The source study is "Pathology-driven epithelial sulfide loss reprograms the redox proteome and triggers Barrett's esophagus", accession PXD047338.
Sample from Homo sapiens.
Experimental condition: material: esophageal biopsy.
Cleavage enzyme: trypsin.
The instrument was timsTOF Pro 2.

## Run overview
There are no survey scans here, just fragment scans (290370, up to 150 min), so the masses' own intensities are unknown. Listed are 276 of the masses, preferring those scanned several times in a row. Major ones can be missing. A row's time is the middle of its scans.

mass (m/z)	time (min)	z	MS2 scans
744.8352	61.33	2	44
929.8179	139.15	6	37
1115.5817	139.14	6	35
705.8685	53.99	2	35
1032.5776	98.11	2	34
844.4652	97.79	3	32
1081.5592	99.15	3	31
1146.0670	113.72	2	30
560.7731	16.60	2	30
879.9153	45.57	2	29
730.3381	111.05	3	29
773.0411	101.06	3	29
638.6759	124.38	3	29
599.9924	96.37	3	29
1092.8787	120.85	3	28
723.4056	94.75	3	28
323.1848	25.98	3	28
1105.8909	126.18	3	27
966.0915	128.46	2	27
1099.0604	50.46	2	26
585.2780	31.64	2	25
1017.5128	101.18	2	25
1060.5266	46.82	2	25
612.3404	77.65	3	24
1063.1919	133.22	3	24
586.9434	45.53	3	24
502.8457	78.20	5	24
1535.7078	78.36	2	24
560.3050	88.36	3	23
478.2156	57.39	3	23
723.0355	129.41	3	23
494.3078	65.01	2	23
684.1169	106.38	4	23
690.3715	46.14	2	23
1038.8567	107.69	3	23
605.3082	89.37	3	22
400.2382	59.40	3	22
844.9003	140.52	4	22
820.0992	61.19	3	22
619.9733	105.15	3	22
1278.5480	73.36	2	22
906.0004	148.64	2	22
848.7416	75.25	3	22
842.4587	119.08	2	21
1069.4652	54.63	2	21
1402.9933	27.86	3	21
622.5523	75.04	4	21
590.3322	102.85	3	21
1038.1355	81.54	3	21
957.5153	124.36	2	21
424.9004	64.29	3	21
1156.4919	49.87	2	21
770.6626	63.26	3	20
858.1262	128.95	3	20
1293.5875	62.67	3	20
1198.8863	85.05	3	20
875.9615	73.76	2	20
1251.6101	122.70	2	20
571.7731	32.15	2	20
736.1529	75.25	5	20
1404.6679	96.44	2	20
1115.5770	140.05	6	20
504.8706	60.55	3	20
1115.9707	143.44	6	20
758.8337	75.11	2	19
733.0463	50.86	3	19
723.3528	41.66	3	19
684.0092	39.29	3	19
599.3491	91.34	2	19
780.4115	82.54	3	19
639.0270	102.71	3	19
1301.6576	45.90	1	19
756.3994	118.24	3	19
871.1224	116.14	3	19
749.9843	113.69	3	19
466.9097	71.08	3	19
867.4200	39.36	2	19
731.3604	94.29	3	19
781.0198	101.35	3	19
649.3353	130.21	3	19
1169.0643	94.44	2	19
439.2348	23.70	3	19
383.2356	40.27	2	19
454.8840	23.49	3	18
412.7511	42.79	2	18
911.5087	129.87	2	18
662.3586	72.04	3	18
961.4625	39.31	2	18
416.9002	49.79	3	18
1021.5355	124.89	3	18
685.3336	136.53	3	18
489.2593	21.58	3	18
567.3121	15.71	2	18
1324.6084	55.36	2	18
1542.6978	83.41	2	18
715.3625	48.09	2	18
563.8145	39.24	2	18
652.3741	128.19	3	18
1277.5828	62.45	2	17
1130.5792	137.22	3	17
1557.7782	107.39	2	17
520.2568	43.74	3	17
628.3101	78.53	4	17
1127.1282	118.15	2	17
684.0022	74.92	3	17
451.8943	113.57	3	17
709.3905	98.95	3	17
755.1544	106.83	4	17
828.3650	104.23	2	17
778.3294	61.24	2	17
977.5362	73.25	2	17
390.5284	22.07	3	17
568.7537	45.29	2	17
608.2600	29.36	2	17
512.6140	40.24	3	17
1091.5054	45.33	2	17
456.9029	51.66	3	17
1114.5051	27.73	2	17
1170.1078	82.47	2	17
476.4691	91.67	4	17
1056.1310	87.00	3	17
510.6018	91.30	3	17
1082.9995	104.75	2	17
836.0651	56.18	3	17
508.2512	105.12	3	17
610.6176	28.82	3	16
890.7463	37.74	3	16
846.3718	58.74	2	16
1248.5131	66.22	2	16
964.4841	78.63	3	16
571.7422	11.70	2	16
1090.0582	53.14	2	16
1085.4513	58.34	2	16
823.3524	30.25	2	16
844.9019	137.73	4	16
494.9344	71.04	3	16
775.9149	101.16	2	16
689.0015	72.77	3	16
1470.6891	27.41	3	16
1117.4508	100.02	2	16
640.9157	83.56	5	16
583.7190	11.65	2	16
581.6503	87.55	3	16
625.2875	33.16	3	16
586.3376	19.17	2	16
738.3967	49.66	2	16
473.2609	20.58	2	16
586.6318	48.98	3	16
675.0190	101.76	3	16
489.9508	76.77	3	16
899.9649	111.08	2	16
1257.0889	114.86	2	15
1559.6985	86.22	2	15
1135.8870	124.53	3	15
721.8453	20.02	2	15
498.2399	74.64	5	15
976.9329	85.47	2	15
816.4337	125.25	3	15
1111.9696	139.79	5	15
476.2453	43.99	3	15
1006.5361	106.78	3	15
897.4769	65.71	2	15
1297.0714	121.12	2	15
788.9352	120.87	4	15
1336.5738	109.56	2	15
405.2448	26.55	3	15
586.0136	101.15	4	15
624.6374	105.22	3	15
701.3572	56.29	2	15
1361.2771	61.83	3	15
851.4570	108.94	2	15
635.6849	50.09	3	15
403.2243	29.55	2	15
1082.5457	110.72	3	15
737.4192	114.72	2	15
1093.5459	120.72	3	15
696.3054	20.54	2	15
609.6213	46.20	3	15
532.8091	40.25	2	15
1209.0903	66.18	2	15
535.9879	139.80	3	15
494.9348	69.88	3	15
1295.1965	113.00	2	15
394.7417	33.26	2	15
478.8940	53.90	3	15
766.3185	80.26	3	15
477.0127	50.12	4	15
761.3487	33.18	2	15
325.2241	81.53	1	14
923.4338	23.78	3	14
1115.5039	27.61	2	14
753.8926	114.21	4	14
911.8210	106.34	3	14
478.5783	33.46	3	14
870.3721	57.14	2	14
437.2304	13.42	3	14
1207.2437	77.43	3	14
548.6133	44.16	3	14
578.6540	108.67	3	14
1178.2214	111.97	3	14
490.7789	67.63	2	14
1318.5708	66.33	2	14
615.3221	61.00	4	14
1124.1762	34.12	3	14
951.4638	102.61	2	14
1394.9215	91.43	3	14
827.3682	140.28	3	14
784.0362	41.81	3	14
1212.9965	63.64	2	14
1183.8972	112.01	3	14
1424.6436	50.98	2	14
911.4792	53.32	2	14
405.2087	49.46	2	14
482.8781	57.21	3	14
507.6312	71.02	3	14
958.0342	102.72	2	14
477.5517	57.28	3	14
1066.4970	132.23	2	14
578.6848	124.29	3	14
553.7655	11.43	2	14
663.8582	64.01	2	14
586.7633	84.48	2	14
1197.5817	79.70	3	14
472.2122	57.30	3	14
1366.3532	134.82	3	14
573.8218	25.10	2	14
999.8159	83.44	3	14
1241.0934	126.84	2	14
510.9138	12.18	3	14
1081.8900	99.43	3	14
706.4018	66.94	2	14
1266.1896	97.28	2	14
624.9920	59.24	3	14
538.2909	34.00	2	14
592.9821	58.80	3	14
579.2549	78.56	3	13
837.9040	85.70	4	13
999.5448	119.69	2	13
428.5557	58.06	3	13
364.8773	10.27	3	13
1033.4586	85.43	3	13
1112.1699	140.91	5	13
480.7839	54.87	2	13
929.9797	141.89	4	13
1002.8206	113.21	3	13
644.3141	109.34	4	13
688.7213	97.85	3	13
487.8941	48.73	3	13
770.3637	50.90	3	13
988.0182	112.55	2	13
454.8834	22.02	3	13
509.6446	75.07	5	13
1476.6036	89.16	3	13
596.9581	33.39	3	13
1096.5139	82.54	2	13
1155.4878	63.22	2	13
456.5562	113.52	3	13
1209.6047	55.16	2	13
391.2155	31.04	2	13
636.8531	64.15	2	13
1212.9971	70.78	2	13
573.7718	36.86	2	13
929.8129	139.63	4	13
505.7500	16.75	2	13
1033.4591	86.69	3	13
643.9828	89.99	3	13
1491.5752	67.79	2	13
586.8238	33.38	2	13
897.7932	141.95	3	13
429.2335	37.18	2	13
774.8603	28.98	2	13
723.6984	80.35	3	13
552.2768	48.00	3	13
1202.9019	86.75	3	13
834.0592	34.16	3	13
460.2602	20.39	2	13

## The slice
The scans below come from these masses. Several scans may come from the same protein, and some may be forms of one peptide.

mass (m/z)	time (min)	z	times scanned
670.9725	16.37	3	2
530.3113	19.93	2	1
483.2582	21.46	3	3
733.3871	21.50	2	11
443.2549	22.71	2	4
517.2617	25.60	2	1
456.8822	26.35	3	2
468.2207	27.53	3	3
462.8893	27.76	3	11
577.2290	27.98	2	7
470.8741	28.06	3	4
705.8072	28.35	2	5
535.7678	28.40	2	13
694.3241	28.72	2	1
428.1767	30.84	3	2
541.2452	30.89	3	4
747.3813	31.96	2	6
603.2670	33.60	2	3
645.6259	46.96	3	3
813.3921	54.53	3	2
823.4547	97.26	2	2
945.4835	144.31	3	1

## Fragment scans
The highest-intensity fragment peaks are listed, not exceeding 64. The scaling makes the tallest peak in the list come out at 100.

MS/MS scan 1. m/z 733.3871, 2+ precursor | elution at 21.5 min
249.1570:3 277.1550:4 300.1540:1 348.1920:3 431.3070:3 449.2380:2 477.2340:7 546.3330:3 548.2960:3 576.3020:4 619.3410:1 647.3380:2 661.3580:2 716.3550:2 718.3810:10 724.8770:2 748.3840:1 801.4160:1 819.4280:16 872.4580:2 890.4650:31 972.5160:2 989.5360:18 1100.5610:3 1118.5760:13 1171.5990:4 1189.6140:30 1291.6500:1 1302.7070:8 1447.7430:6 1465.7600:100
Call: YLAEVATGDDKKR
Assignment confidence: 99%
From: 14-3-3 protein sigma (SFN, P31947)
Peak assignments:
ion	m/z
precursor	1465.7600
y8	890.4650
y11	1189.6140
y9	989.5360
y7	819.4280
y10	1118.5760
y6	718.3810
y12	1302.7070
b4	477.2340
y11-H2O	1171.5990
b2	277.1550
b5	576.3020
b3	348.1920
y4	546.3330
y10-H2O	1100.5610
y3	431.3070
a2	249.1570
precursor-NH3++	724.8770
y8-H2O	872.4580
b6	647.3380
a4	449.2380
y9-NH3	972.5160
y5	661.3580
y7-H2O	801.4160
AEV internal	300.1540
a6	619.3410
b12	1291.6500
b7	748.3840

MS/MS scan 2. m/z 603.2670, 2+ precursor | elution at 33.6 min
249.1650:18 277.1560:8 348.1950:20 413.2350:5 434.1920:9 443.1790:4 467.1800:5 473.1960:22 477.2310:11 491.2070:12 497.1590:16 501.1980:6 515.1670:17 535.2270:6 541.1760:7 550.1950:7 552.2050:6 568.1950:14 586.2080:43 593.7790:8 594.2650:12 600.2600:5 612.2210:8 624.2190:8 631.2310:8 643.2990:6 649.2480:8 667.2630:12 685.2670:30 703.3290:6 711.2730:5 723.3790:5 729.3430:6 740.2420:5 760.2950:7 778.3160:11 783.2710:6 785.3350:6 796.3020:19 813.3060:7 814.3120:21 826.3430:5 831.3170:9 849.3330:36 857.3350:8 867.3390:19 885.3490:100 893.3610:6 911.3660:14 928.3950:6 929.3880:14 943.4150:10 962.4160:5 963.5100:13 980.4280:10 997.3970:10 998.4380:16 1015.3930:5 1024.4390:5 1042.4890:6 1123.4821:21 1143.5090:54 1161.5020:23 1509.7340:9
Call: YLAEVATGDDK with an aluminium ion in place of three protons (+23.958 Da) (unlocalised)
Assignment confidence: 40%
From: 14-3-3 protein sigma (SFN, P31947), if the peptide is right
Peak assignments:
ion	m/z
b3	348.1950
a2	249.1650
y9	929.3880
y9-H2O	911.3660
precursor-H2O++	594.2650
y4	434.1920
b2	277.1560
b4	501.1980
b5	600.2600

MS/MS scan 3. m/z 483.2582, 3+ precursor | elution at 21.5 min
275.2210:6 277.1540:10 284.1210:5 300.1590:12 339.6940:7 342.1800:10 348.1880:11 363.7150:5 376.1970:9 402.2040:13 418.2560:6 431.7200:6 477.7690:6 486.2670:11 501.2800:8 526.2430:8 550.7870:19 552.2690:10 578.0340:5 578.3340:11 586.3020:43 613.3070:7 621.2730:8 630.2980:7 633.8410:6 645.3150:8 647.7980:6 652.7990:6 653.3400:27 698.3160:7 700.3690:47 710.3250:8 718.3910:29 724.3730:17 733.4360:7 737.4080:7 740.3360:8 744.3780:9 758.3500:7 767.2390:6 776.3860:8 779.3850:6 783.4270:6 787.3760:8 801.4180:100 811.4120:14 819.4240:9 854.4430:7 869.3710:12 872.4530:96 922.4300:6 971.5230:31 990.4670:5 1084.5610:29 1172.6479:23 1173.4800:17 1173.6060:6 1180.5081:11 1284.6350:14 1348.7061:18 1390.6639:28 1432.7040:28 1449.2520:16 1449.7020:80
Call: not identified

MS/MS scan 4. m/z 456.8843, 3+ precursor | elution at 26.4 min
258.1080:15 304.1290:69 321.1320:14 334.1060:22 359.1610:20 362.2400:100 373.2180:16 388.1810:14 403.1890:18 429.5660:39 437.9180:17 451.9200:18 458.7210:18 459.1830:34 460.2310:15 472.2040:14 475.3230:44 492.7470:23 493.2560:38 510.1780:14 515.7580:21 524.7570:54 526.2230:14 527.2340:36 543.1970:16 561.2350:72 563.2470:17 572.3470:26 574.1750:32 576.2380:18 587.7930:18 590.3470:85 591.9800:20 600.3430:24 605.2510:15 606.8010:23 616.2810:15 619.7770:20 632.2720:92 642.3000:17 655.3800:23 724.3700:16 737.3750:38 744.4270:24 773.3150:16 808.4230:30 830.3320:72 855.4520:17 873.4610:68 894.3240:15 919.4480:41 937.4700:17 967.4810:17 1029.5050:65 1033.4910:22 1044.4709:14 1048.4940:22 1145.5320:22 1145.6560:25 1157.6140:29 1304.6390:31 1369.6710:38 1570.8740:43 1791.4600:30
Call: SAYQE(-18.01)AM(+15.99)DISKK
Assignment confidence: 50%
Not ruled out: S(-18.01)AYQEAM(+15.99)DISKK, probability 35%
Positional isomers that this scan does not fully resolve.
From: 14-3-3 protein sigma (SFN, P31947)
Peak assignments for the first candidate:
ion	m/z
y3	362.2400
b6	632.2720
y5	590.3470
b8-CH4SO	830.3320
b5	561.2350
b3-H2O	304.1290
y9-H2O	1029.5050
y4	475.3230
y8	919.4480
y6	737.3750
y7	808.4230
y5-H2O	572.3470
y7-CH4SO	744.4270
AM(+15.99)D internal	334.1060
y8-CH4SO	855.4520
b8	894.3240
y8++	460.2310

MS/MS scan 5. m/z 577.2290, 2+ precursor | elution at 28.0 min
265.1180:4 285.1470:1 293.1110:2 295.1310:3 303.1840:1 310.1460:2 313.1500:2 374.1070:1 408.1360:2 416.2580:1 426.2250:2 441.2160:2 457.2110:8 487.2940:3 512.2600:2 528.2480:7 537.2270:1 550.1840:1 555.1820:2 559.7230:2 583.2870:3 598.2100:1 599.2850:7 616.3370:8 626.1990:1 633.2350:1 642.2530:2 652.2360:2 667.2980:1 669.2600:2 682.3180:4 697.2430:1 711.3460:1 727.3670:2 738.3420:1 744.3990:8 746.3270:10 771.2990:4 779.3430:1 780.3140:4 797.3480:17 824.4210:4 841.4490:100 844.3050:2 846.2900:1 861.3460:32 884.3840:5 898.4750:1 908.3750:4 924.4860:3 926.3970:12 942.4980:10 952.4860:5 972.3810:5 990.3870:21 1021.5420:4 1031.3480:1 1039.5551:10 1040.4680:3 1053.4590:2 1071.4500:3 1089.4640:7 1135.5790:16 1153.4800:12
Call: YEDM(+15.99)AAFM(+31.99)K
Assignment confidence: 90%
From: 14-3-3 protein sigma (SFN, P31947)
Peak assignments:
ion	m/z
y7	861.3460
y8	990.3870
y7-CH4SO	797.3480
y8-CH4SO	926.3970
y6	746.3270
y3	457.2110
y4	528.2480
y5	599.2850
y8-H2O	972.3810
a2	265.1180
b7-CH4SO	780.3140
y6-CH4SO	682.3180
b3	408.1360
b4	555.1820
b2	293.1110
b7	844.3050
y2	310.1460
b6	697.2430

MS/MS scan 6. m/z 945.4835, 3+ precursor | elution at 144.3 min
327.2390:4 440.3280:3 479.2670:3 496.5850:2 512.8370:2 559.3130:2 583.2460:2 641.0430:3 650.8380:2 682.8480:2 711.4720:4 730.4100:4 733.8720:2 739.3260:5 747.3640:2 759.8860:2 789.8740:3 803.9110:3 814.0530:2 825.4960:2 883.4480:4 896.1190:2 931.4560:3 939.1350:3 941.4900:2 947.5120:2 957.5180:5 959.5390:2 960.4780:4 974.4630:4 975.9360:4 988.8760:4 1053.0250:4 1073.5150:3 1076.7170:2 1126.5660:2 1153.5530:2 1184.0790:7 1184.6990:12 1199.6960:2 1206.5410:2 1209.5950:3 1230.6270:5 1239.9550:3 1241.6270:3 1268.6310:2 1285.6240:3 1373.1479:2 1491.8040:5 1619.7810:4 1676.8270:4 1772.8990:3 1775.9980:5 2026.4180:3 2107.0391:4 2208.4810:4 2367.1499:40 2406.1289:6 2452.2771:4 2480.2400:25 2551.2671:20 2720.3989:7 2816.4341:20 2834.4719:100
Call: LGLALN(+0.98)FSVFHYEIANSPEEAISLAK
Assignment confidence: 30%
Not ruled out: LGLALNFSVFHYEIAN(+0.98)SPEEAISLAK, probability 20%
Positional isomers that this scan does not fully resolve.
From: 14-3-3 protein sigma (SFN, P31947), if the peptide is right
Peak assignments for the first candidate:
ion	m/z
precursor	2834.4719
y21	2367.1499
y22	2480.2400
y23	2551.2671
y21++	1184.0790
y9	957.5180
y19++	1053.0250
b7	730.4100
b16-H2O	1772.8990
y9++	479.2670
y20++	1126.5660

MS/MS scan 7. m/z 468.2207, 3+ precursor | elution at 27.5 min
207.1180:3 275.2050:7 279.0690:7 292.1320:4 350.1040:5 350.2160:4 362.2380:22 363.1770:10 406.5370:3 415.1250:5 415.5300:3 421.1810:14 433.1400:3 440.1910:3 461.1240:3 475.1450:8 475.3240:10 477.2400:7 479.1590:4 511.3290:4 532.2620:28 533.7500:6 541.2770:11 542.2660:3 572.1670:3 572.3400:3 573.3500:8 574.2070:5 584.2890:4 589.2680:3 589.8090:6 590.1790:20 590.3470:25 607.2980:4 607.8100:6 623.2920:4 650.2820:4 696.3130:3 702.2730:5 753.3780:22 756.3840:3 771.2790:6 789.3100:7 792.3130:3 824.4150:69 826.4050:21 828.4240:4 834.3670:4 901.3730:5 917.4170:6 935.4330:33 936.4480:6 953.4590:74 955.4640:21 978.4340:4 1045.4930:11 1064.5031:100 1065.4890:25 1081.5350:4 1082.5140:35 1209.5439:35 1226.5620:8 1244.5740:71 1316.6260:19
Call: SAYQEAM(+31.99)DISKK
Assignment confidence: 90%
From: 14-3-3 protein sigma (SFN, P31947)
Peak assignments:
ion	m/z
y9-NH3	1064.5031
y8	953.4590
y10	1244.5740
y7	824.4150
y8-H2O	935.4330
y9-H2O++	532.2620
y5	590.3470
y6	753.3780
y3	362.2380
y4	475.3240
y10-H2O	1226.5620
y2	275.2050
y8++	477.2400
y8-NH3	936.4480
y9	1081.5350
b6	650.2820
y5-H2O	572.3400
y10+++	415.5300

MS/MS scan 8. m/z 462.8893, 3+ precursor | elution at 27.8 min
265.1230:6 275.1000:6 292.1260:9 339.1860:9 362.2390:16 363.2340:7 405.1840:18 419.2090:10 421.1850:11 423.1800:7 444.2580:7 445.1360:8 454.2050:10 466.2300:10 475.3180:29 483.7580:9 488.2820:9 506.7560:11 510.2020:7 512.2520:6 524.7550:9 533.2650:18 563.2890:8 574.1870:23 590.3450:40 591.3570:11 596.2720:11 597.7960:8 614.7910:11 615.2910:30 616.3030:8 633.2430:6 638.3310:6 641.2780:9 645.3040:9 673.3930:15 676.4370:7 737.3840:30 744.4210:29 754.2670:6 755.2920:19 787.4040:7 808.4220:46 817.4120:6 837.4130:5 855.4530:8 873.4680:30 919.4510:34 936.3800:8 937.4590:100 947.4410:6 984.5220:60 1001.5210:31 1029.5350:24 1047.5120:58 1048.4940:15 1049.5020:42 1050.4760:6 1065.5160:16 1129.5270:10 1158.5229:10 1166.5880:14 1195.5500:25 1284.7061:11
Against scan 7, the neutral mass is about 15.99 Da lighter. Shared peaks include that scan's y3, y4 and y5. Shifted by that mass: that scan's y6 to 737.3840, y7 to 808.4220, y8 to 937.4590.
Call: SAYQEAM(+15.99)DISKK
Assignment confidence: 99%
From: 14-3-3 protein sigma (SFN, P31947)
Peak assignments:
ion	m/z
y8	937.4590
y9-H2O	1047.5120
y7	808.4220
y5	590.3450
y8-H2O	919.4510
y9-CH4SO	1001.5210
y6	737.3840
y4	475.3180
y7-CH4SO	744.4210
y9++	533.2650
y9	1065.5160
y3	362.2390
y9-NH3	1048.4940
y10++	614.7910
y9-NH3++	524.7550
b6-NH3	633.2430

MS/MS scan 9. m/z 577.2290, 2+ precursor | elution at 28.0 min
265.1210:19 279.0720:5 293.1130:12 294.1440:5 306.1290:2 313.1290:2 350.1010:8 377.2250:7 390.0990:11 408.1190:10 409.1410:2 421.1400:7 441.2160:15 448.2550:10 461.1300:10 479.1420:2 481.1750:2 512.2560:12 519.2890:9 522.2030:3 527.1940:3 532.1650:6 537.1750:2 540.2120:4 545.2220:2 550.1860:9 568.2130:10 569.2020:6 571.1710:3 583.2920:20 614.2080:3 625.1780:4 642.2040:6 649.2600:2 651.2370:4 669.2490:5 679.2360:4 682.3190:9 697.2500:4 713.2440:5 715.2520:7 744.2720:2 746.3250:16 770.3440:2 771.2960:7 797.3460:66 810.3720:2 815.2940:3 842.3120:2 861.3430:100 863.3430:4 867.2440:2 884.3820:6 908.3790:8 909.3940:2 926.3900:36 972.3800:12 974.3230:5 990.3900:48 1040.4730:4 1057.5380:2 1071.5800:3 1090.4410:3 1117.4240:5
Same precursor as scan 5 and at about the same time. A modification may sit on another residue here, which would move the fragments between the two sites. Recurring here: that scan's b2, y6, y7 and y8.
Call: YEDM(+31.99)AAFM(+15.99)K
Assignment confidence: 90%
From: 14-3-3 protein sigma (SFN, P31947)
Peak assignments:
ion	m/z
y7	861.3430
y7-CH4SO	797.3460
y8	990.3900
y8-CH4SO	926.3900
y5	583.2920
a2	265.1210
y6	746.3250
y3	441.2160
b2	293.1130
y8-H2O	972.3800
y4	512.2560
y4-CH4SO	448.2550
y5-CH4SO	519.2890
y6-CH4SO	682.3190
DM(+31.99)A internal	350.1010
DM(+31.99)AA internal	421.1400
b5	642.2040
y2	294.1440
b6	713.2440
b4	571.1710
a5	614.2080
b7-H2O	842.3120
EDM(+31.99)A internal	479.1420

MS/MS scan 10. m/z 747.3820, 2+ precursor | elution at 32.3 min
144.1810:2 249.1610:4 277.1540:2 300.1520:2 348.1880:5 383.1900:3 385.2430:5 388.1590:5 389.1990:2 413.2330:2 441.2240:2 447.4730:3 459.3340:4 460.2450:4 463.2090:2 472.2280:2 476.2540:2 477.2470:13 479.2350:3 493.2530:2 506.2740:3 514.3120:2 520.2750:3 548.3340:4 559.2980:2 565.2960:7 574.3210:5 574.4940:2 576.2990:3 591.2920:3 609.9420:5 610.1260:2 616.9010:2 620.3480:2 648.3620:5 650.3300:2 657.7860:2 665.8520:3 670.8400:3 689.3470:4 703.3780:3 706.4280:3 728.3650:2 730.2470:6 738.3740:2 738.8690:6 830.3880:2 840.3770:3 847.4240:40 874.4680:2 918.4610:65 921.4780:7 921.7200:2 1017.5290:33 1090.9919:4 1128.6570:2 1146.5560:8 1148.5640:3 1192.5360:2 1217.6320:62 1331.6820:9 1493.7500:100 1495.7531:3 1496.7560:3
Compared with scan 1, the neutral mass is about 27.99 Da heavier. The peaks in common include that scan's b2, b3 and b5. Moved by the same mass: that scan's y4 to 574.3210, y5 to 689.3470, y7 to 847.4240, y8 to 918.4610, y9 to 1017.5290.
Call: YLAEVATGDDKK(+27.99)R
Assignment confidence: 50%
Not ruled out: YLAEVATGDDK(+27.99)KR, probability 35%
Positional isomers that this scan does not fully resolve.
From: 14-3-3 protein sigma (SFN, P31947)
Peak assignments for the first candidate:
ion	m/z
precursor	1493.7500
y8	918.4610
y11	1217.6320
y7	847.4240
y9	1017.5290
y10	1146.5560
precursor-NH3++	738.8690
y4	574.3210
b3	348.1880
y5	689.3470
a2	249.1610
y12++	665.8520
b5	576.2990
AEV internal	300.1520
precursor-H2O++	738.3740
y7-NH3	830.3880
y6-H2O	728.3650
b2	277.1540

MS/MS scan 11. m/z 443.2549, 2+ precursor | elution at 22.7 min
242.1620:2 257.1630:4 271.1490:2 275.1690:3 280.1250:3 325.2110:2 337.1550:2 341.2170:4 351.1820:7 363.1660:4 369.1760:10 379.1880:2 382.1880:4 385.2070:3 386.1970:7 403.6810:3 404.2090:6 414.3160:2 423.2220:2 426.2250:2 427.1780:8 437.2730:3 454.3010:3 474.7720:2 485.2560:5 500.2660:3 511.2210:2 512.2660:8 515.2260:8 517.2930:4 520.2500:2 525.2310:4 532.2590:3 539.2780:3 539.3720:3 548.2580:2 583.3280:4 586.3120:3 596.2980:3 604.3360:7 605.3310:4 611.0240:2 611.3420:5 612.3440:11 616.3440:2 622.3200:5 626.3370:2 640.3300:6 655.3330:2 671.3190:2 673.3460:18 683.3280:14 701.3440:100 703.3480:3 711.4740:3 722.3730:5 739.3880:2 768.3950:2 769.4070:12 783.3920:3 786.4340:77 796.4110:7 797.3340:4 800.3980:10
Call: VIS(-18.01)SIEQK
Assignment confidence: 35%
Not ruled out: VLS(-18.01)SIEQK, probability 35%; VISS(-18.01)IEQK, probability 15%
From: 14-3-3 protein sigma (SFN, P31947) (or a close relative)
Peak assignments for the first candidate:
ion	m/z
y7	786.4340
y6	673.3460
y7-NH3	769.4070
y5	604.3360
y3-H2O	386.1970
y3	404.2090
b6	611.3420
b7-NH3	722.3730
y4	517.2930
y5-H2O	586.3120
y4-NH3	500.2660
y7-NH3++	385.2070
y2	275.1690
b7	739.3880
y6-H2O	655.3330

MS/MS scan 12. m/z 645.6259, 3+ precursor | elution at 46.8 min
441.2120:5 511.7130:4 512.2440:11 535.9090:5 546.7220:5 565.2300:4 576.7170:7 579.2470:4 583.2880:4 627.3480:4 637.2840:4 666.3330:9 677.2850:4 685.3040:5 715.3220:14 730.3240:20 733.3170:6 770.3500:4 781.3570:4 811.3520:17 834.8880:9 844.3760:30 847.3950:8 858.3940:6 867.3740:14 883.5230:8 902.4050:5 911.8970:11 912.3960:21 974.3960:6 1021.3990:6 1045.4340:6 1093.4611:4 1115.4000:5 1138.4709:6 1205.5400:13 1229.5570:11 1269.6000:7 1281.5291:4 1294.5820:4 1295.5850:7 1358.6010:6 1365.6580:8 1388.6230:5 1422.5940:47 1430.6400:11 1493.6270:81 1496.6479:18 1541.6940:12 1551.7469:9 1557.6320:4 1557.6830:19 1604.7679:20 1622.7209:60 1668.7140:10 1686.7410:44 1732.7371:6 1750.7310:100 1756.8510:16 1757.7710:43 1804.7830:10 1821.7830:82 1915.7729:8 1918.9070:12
Compared with scan 9, the neutral mass is about 781.41 Da heavier. Shared peaks include that scan's y3, y4 and y5.
Call: LAEQAERYEDM(+15.99)AAFM(+15.99)K
Assignment confidence: 99%
From: 14-3-3 protein sigma (SFN, P31947)
Peak assignments:
ion	m/z
y14	1750.7310
y15	1821.7830
y12	1493.6270
y11	1422.5940
y14-CH4SO	1686.7410
y15-CH4SO	1757.7710
y6	730.3240
y13-CH4SO	1557.6830
y13++	811.3520
y14-NH3++	867.3740
b10	1205.5400
y4	512.2440
y10-CH4SO	1229.5570
b13-CH4SO	1430.6400
y15-NH3	1804.7830
y11-CH4SO	1358.6010
y8	974.3960
y14-H2O	1732.7371
y3	441.2120
y5	583.2880

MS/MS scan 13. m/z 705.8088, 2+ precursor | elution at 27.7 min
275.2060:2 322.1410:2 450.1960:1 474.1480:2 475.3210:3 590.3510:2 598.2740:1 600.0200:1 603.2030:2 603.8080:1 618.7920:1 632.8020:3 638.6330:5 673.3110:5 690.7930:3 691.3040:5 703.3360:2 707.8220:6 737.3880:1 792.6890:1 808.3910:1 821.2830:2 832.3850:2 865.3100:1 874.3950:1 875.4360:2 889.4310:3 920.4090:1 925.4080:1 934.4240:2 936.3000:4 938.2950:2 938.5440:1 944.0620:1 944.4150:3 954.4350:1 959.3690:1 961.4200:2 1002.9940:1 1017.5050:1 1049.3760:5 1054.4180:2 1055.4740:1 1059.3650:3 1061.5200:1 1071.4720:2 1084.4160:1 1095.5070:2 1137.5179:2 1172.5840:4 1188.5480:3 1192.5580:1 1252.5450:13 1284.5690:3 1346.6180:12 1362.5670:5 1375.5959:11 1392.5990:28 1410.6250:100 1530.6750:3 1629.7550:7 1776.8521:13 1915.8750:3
Call: SAYQEAM(+15.99)DISKK and an aluminium ion in place of three protons (+23.958 Da), position not fixed by the fragments
Assignment confidence: 40%
From: 14-3-3 protein sigma (SFN, P31947), if the peptide is right
Peak assignments:
ion	m/z
y10	1252.5450
b9	1049.3760
b8	936.3000
y8-NH3	944.4150
y10-CH4SO	1188.5480
y4	475.3210
b7	821.2830
y2	275.2060
y8	961.4200
b3	322.1410
y5	590.3510
y9-H2O	1071.4720
b5	603.2030
y6	737.3880
b4	450.1960

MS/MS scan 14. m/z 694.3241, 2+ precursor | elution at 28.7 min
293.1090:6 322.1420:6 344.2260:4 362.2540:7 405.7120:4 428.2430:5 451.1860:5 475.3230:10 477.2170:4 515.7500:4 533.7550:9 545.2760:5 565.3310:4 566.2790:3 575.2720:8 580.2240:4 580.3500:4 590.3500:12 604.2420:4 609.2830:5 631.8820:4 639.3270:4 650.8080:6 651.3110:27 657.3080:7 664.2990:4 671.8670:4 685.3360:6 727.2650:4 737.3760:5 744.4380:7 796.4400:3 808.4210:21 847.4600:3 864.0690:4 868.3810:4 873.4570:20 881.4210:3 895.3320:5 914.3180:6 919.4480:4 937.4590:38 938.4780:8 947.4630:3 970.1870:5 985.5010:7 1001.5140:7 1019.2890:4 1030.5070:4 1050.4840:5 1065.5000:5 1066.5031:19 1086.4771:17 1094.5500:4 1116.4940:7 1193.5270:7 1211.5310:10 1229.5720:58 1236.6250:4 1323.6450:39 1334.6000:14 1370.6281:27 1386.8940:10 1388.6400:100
Relative to scan 8, this peptide measures about 0.99 Da heavier. The peaks in common include scan 8's y4, y5, y6, y7 and y8. Shifted by that mass, divided by the ion's charge: that scan's y9 to 1066.5031, y9++ to 533.7550.
Call: SAYQ(+0.98)EAM(+15.99)DISKK
Assignment confidence: 99%
From: 14-3-3 protein sigma (SFN, P31947)
Peak assignments:
ion	m/z
y10	1229.5720
y8	937.4590
y7	808.4210
y9	1066.5031
y5	590.3500
y4	475.3230
y9++	533.7550
b3	322.1420
y11++	650.8080
b4	451.1860
y6	737.3760
b5	580.2240
y8-H2O	919.4480
y3-H2O	344.2260

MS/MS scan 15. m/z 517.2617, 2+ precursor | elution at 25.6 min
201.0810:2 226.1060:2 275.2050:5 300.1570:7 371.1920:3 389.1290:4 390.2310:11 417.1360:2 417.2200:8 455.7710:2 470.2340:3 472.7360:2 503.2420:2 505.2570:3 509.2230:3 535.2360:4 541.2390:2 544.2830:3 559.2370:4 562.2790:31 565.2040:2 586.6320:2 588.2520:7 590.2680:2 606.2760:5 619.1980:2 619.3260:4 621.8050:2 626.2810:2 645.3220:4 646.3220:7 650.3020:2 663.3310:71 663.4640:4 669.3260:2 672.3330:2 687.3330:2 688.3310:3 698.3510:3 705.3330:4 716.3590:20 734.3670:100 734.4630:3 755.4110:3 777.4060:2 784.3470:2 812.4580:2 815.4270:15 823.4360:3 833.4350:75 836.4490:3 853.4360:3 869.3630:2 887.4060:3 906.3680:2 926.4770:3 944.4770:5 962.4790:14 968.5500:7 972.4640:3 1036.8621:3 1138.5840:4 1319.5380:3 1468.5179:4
Call: AEVATGDDKK
Assignment confidence: 99%
From: 14-3-3 protein sigma (SFN, P31947)
Peak assignments:
ion	m/z
y7	734.3670
y8	833.4350
y6	663.3310
y5	562.2790
y7-H2O	716.3590
y8-H2O	815.4270
y9	962.4790
y3	390.2310
y8++	417.2200
b3	300.1570
y2	275.2050
y9-H2O	944.4770
y6-H2O	645.3220
TGDD internal	389.1290
y4	505.2570
b9	887.4060
b4	371.1920
y9-H2O++	472.7360
b7-H2O	626.2810

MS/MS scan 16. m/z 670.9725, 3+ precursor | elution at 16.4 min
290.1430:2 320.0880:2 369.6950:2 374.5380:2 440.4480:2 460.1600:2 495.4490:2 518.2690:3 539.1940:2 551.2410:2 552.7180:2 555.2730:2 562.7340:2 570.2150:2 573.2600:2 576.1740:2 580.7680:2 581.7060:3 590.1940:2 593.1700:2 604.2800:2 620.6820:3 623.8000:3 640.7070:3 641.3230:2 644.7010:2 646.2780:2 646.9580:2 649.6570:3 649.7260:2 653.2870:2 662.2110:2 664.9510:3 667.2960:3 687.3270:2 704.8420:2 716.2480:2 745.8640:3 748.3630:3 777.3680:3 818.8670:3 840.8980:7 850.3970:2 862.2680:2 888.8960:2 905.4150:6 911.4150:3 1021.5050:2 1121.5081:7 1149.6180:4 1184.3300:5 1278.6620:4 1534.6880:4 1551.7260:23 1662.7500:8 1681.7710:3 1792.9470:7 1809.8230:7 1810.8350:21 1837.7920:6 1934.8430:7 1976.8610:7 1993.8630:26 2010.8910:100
Call: not identified

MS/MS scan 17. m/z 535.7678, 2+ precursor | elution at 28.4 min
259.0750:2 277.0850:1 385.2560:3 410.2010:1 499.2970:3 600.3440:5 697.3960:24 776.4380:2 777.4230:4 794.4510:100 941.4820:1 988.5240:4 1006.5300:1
Call: EM(+15.99)PPTNPIR
Assignment confidence: 99%
From: 14-3-3 protein sigma (SFN, P31947)
Peak assignments:
ion	m/z
y7	794.4510
y6	697.3960
y5	600.3440
y7-NH3	777.4230
y3	385.2560
y4	499.2970
y7-H2O	776.4380
b2-H2O	259.0750
PPTN internal	410.2010
b2	277.0850
y8	941.4820

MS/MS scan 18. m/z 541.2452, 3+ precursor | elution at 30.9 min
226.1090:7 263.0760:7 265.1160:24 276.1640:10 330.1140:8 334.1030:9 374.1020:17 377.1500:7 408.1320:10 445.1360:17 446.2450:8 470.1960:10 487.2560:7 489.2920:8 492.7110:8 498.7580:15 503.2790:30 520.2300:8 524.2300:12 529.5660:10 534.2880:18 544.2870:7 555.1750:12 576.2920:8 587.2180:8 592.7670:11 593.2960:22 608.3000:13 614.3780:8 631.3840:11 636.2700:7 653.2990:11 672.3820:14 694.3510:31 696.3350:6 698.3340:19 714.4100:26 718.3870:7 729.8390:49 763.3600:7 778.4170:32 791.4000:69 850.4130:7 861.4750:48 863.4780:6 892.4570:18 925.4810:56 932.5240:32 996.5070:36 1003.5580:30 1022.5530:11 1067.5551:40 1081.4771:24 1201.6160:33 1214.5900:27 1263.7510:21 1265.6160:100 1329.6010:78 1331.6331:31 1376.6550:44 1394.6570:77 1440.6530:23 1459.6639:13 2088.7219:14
Against scan 5, the neutral mass is about 468.27 Da heavier. The peaks in common include that scan's b3 and b4. Shifted by that mass: scan 5's y2 to 778.4170 (y7 here), y3 to 925.4810 (y8 here), y4 to 996.5070 (y9 here), y5 to 1067.5551 (y10 here), y6 to 1214.5900 (y11 here).
Call: YEDM(+15.99)AAFM(+15.99)KGAVEK
Assignment confidence: 99%
From: 14-3-3 protein sigma (SFN, P31947)
Peak assignments:
ion	m/z
y12-CH4SO	1265.6160
y12	1329.6010
y13-CH4SO	1394.6570
y8	925.4810
y13++	729.8390
y10	1067.5551
y9	996.5070
y7	778.4170
y9-CH4SO	932.5240
y10-CH4SO	1003.5580
y5	503.2790
y11	1214.5900
y7-CH4SO	714.4100
a2	265.1160
y13-H2O	1440.6530
y10++	534.2880
y9++	498.7580
b4	555.1750
y6	631.3840
b3	408.1320

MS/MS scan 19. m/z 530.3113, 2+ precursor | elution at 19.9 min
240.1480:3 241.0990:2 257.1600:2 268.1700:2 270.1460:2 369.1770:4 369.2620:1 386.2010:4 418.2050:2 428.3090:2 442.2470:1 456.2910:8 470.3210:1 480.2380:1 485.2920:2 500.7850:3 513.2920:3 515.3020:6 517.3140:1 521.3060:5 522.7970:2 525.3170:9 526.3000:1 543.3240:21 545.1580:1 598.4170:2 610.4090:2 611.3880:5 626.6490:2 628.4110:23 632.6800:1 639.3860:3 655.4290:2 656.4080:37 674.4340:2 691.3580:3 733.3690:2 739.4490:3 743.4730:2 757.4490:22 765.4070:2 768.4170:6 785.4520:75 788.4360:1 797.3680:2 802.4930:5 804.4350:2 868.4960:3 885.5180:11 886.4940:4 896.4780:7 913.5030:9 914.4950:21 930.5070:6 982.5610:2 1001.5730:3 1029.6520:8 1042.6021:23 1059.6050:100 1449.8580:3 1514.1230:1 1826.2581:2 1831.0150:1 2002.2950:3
Call: RVLSSIEQK
Assignment confidence: 50%
Not ruled out: RVISSIEQK, probability 50%
Leucine and isoleucine cannot be told apart here.
From: 14-3-3 protein sigma (SFN, P31947) (or a close relative)
Peak assignments for the first candidate:
ion	m/z
b7	785.4520
b6	656.4080
a6	628.4110
a7	757.4490
b5	543.3240
y8-H2O	885.5180
b8	913.5030
b5-H2O	525.3170
b4	456.2910
b8-NH3	896.4780
b7-NH3	768.4170
precursor-H2O++	521.3060
y3-H2O	386.2010
y8-NH3	886.4940
b6-NH3	639.3860
y6	691.3580
y2-H2O	257.1600
y7	804.4350
b3	369.2620
b5-NH3	526.3000

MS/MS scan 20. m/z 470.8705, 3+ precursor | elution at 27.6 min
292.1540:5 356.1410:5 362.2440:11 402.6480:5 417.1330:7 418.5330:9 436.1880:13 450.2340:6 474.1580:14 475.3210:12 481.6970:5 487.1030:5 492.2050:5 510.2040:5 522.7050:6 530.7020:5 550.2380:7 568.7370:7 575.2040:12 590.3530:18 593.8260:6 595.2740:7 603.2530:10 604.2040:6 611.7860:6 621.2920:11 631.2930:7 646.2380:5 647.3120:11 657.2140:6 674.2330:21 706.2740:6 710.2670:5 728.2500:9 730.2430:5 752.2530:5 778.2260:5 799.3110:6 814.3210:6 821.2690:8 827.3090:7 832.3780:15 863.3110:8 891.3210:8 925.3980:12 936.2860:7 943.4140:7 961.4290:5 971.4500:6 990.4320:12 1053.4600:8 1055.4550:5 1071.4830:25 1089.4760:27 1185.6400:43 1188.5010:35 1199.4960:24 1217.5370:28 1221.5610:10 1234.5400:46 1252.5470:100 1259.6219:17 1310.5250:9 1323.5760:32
Call: unknown

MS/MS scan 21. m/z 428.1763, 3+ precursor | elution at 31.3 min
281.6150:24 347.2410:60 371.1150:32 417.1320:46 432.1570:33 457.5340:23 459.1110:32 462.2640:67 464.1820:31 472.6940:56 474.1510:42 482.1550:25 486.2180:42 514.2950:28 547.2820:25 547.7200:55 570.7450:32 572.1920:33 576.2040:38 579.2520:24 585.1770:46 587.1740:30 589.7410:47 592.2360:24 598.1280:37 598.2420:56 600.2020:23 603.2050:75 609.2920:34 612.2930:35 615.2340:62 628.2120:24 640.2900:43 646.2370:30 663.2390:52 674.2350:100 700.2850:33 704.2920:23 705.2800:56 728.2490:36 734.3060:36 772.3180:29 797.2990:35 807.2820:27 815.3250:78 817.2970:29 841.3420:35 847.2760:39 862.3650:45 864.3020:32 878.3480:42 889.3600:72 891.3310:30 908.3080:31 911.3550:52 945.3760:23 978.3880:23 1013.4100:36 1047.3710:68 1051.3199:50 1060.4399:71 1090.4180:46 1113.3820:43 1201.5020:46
Call: none found

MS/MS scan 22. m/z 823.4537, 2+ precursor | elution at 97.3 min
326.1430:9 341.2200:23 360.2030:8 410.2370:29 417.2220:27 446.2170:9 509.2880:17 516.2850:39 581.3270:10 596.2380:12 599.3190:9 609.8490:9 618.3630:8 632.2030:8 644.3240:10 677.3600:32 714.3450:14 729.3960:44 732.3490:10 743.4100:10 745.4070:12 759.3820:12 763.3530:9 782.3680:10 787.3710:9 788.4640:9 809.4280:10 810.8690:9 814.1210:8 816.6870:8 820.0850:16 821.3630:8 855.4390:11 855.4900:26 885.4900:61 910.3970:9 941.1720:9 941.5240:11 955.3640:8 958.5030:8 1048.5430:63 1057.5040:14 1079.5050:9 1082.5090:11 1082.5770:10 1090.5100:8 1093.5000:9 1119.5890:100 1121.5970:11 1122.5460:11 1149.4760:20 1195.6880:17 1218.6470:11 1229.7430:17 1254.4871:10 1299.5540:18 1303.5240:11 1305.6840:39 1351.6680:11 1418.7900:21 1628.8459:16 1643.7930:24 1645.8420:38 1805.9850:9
Call: NLLSVAYK(+27.99)NVVGGQR
Assignment confidence: 90%
From: 14-3-3 protein sigma (SFN, P31947)
Peak assignments:
ion	m/z
y10	1119.5890
y9	1048.5430
y8	885.4900
y7	729.3960
y12	1305.6840
y5	516.2850
b4-H2O	410.2370
y4	417.2220
b3	341.2200
y13	1418.7900
y11	1218.6470
b7-H2O	743.4100
b6-NH3	581.3270
y3	360.2030

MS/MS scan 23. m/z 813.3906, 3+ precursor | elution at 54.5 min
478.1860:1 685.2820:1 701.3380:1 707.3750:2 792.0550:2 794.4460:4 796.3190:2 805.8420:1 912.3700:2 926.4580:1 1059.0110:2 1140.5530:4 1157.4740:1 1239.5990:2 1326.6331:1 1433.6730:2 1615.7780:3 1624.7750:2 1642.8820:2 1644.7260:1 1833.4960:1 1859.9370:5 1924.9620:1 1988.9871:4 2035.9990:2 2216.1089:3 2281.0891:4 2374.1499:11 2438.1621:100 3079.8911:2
Against scan 8, this peptide measures about 1051.50 Da heavier. Shifted by that mass, divided by the ion's charge: scan 8's y7 to 1859.9370 (y16 here), y8 to 1988.9871 (y17 here), y9++ to 1059.0110 (y18++ here), y10++ to 1140.5530 (y19++ here).
Call: SAYQEAM(+15.99)DISKKEM(+15.99)PPTNPIR
Assignment confidence: 90%
From: 14-3-3 protein sigma (SFN, P31947)
Peak assignments:
ion	m/z
precursor	2438.1621
y16	1859.9370
y17	1988.9871
y19++	1140.5530
y7	794.4460
y19-CH4SO	2216.1089
y12++	707.3750
y18++	1059.0110
b14	1644.7260

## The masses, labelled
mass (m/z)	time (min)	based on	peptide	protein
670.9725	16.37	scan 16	unlabelled	-
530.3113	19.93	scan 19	RVLSSIEQK (I or L uncertain)	SFN (or a close relative)
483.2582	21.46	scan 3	unlabelled	-
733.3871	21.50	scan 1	YLAEVATGDDKKR	SFN
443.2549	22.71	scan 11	VIS(-18.01)SIEQK (site uncertain)	SFN (or a close relative)
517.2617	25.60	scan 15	AEVATGDDKK	SFN
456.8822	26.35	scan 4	SAYQE(-18.01)AM(+15.99)DISKK (site uncertain)	SFN
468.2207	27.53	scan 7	SAYQEAM(+31.99)DISKK	SFN
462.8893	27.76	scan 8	SAYQEAM(+15.99)DISKK	SFN
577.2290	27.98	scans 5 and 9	YEDM(+31.99)AAFM(+15.99)K	SFN
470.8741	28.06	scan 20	unlabelled	-
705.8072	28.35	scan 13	SAYQEAM(+15.99)DISKK + an aluminium ion in place of three protons (+23.958 Da) (site open) (only a guess)	SFN, if the peptide is right
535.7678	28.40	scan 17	EM(+15.99)PPTNPIR	SFN
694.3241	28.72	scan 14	SAYQ(+0.98)EAM(+15.99)DISKK	SFN
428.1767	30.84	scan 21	unlabelled	-
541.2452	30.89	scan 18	YEDM(+15.99)AAFM(+15.99)KGAVEK	SFN
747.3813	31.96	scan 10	YLAEVATGDDKK(+27.99)R (site uncertain)	SFN
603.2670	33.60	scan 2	YLAEVATGDDK and an aluminium ion in place of three protons (+23.958 Da), position not fixed by the fragments (only a guess)	SFN, if the peptide is right
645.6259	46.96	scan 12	LAEQAERYEDM(+15.99)AAFM(+15.99)K	SFN
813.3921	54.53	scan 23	SAYQEAM(+15.99)DISKKEM(+15.99)PPTNPIR	SFN
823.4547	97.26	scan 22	NLLSVAYK(+27.99)NVVGGQR	SFN
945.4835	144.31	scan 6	LGLALN(+0.98)FSVFHYEIANSPEEAISLAK (only a guess)	SFN, if the peptide is right

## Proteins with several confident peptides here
- Scans 1, 4, 5, 7, 8, 9, 10, 11, 12, 14, 15, 17, 18, 19, 22 and 23: 11 peptides of 14-3-3 protein sigma (SFN, P31947). These scans cover residues 12-32, 42-56, 60-68, 130-142 and 149-169 of its 248 residues. 2 of the peptides could also come from a close relative. Scans 2, 6 and 13 may belong here too.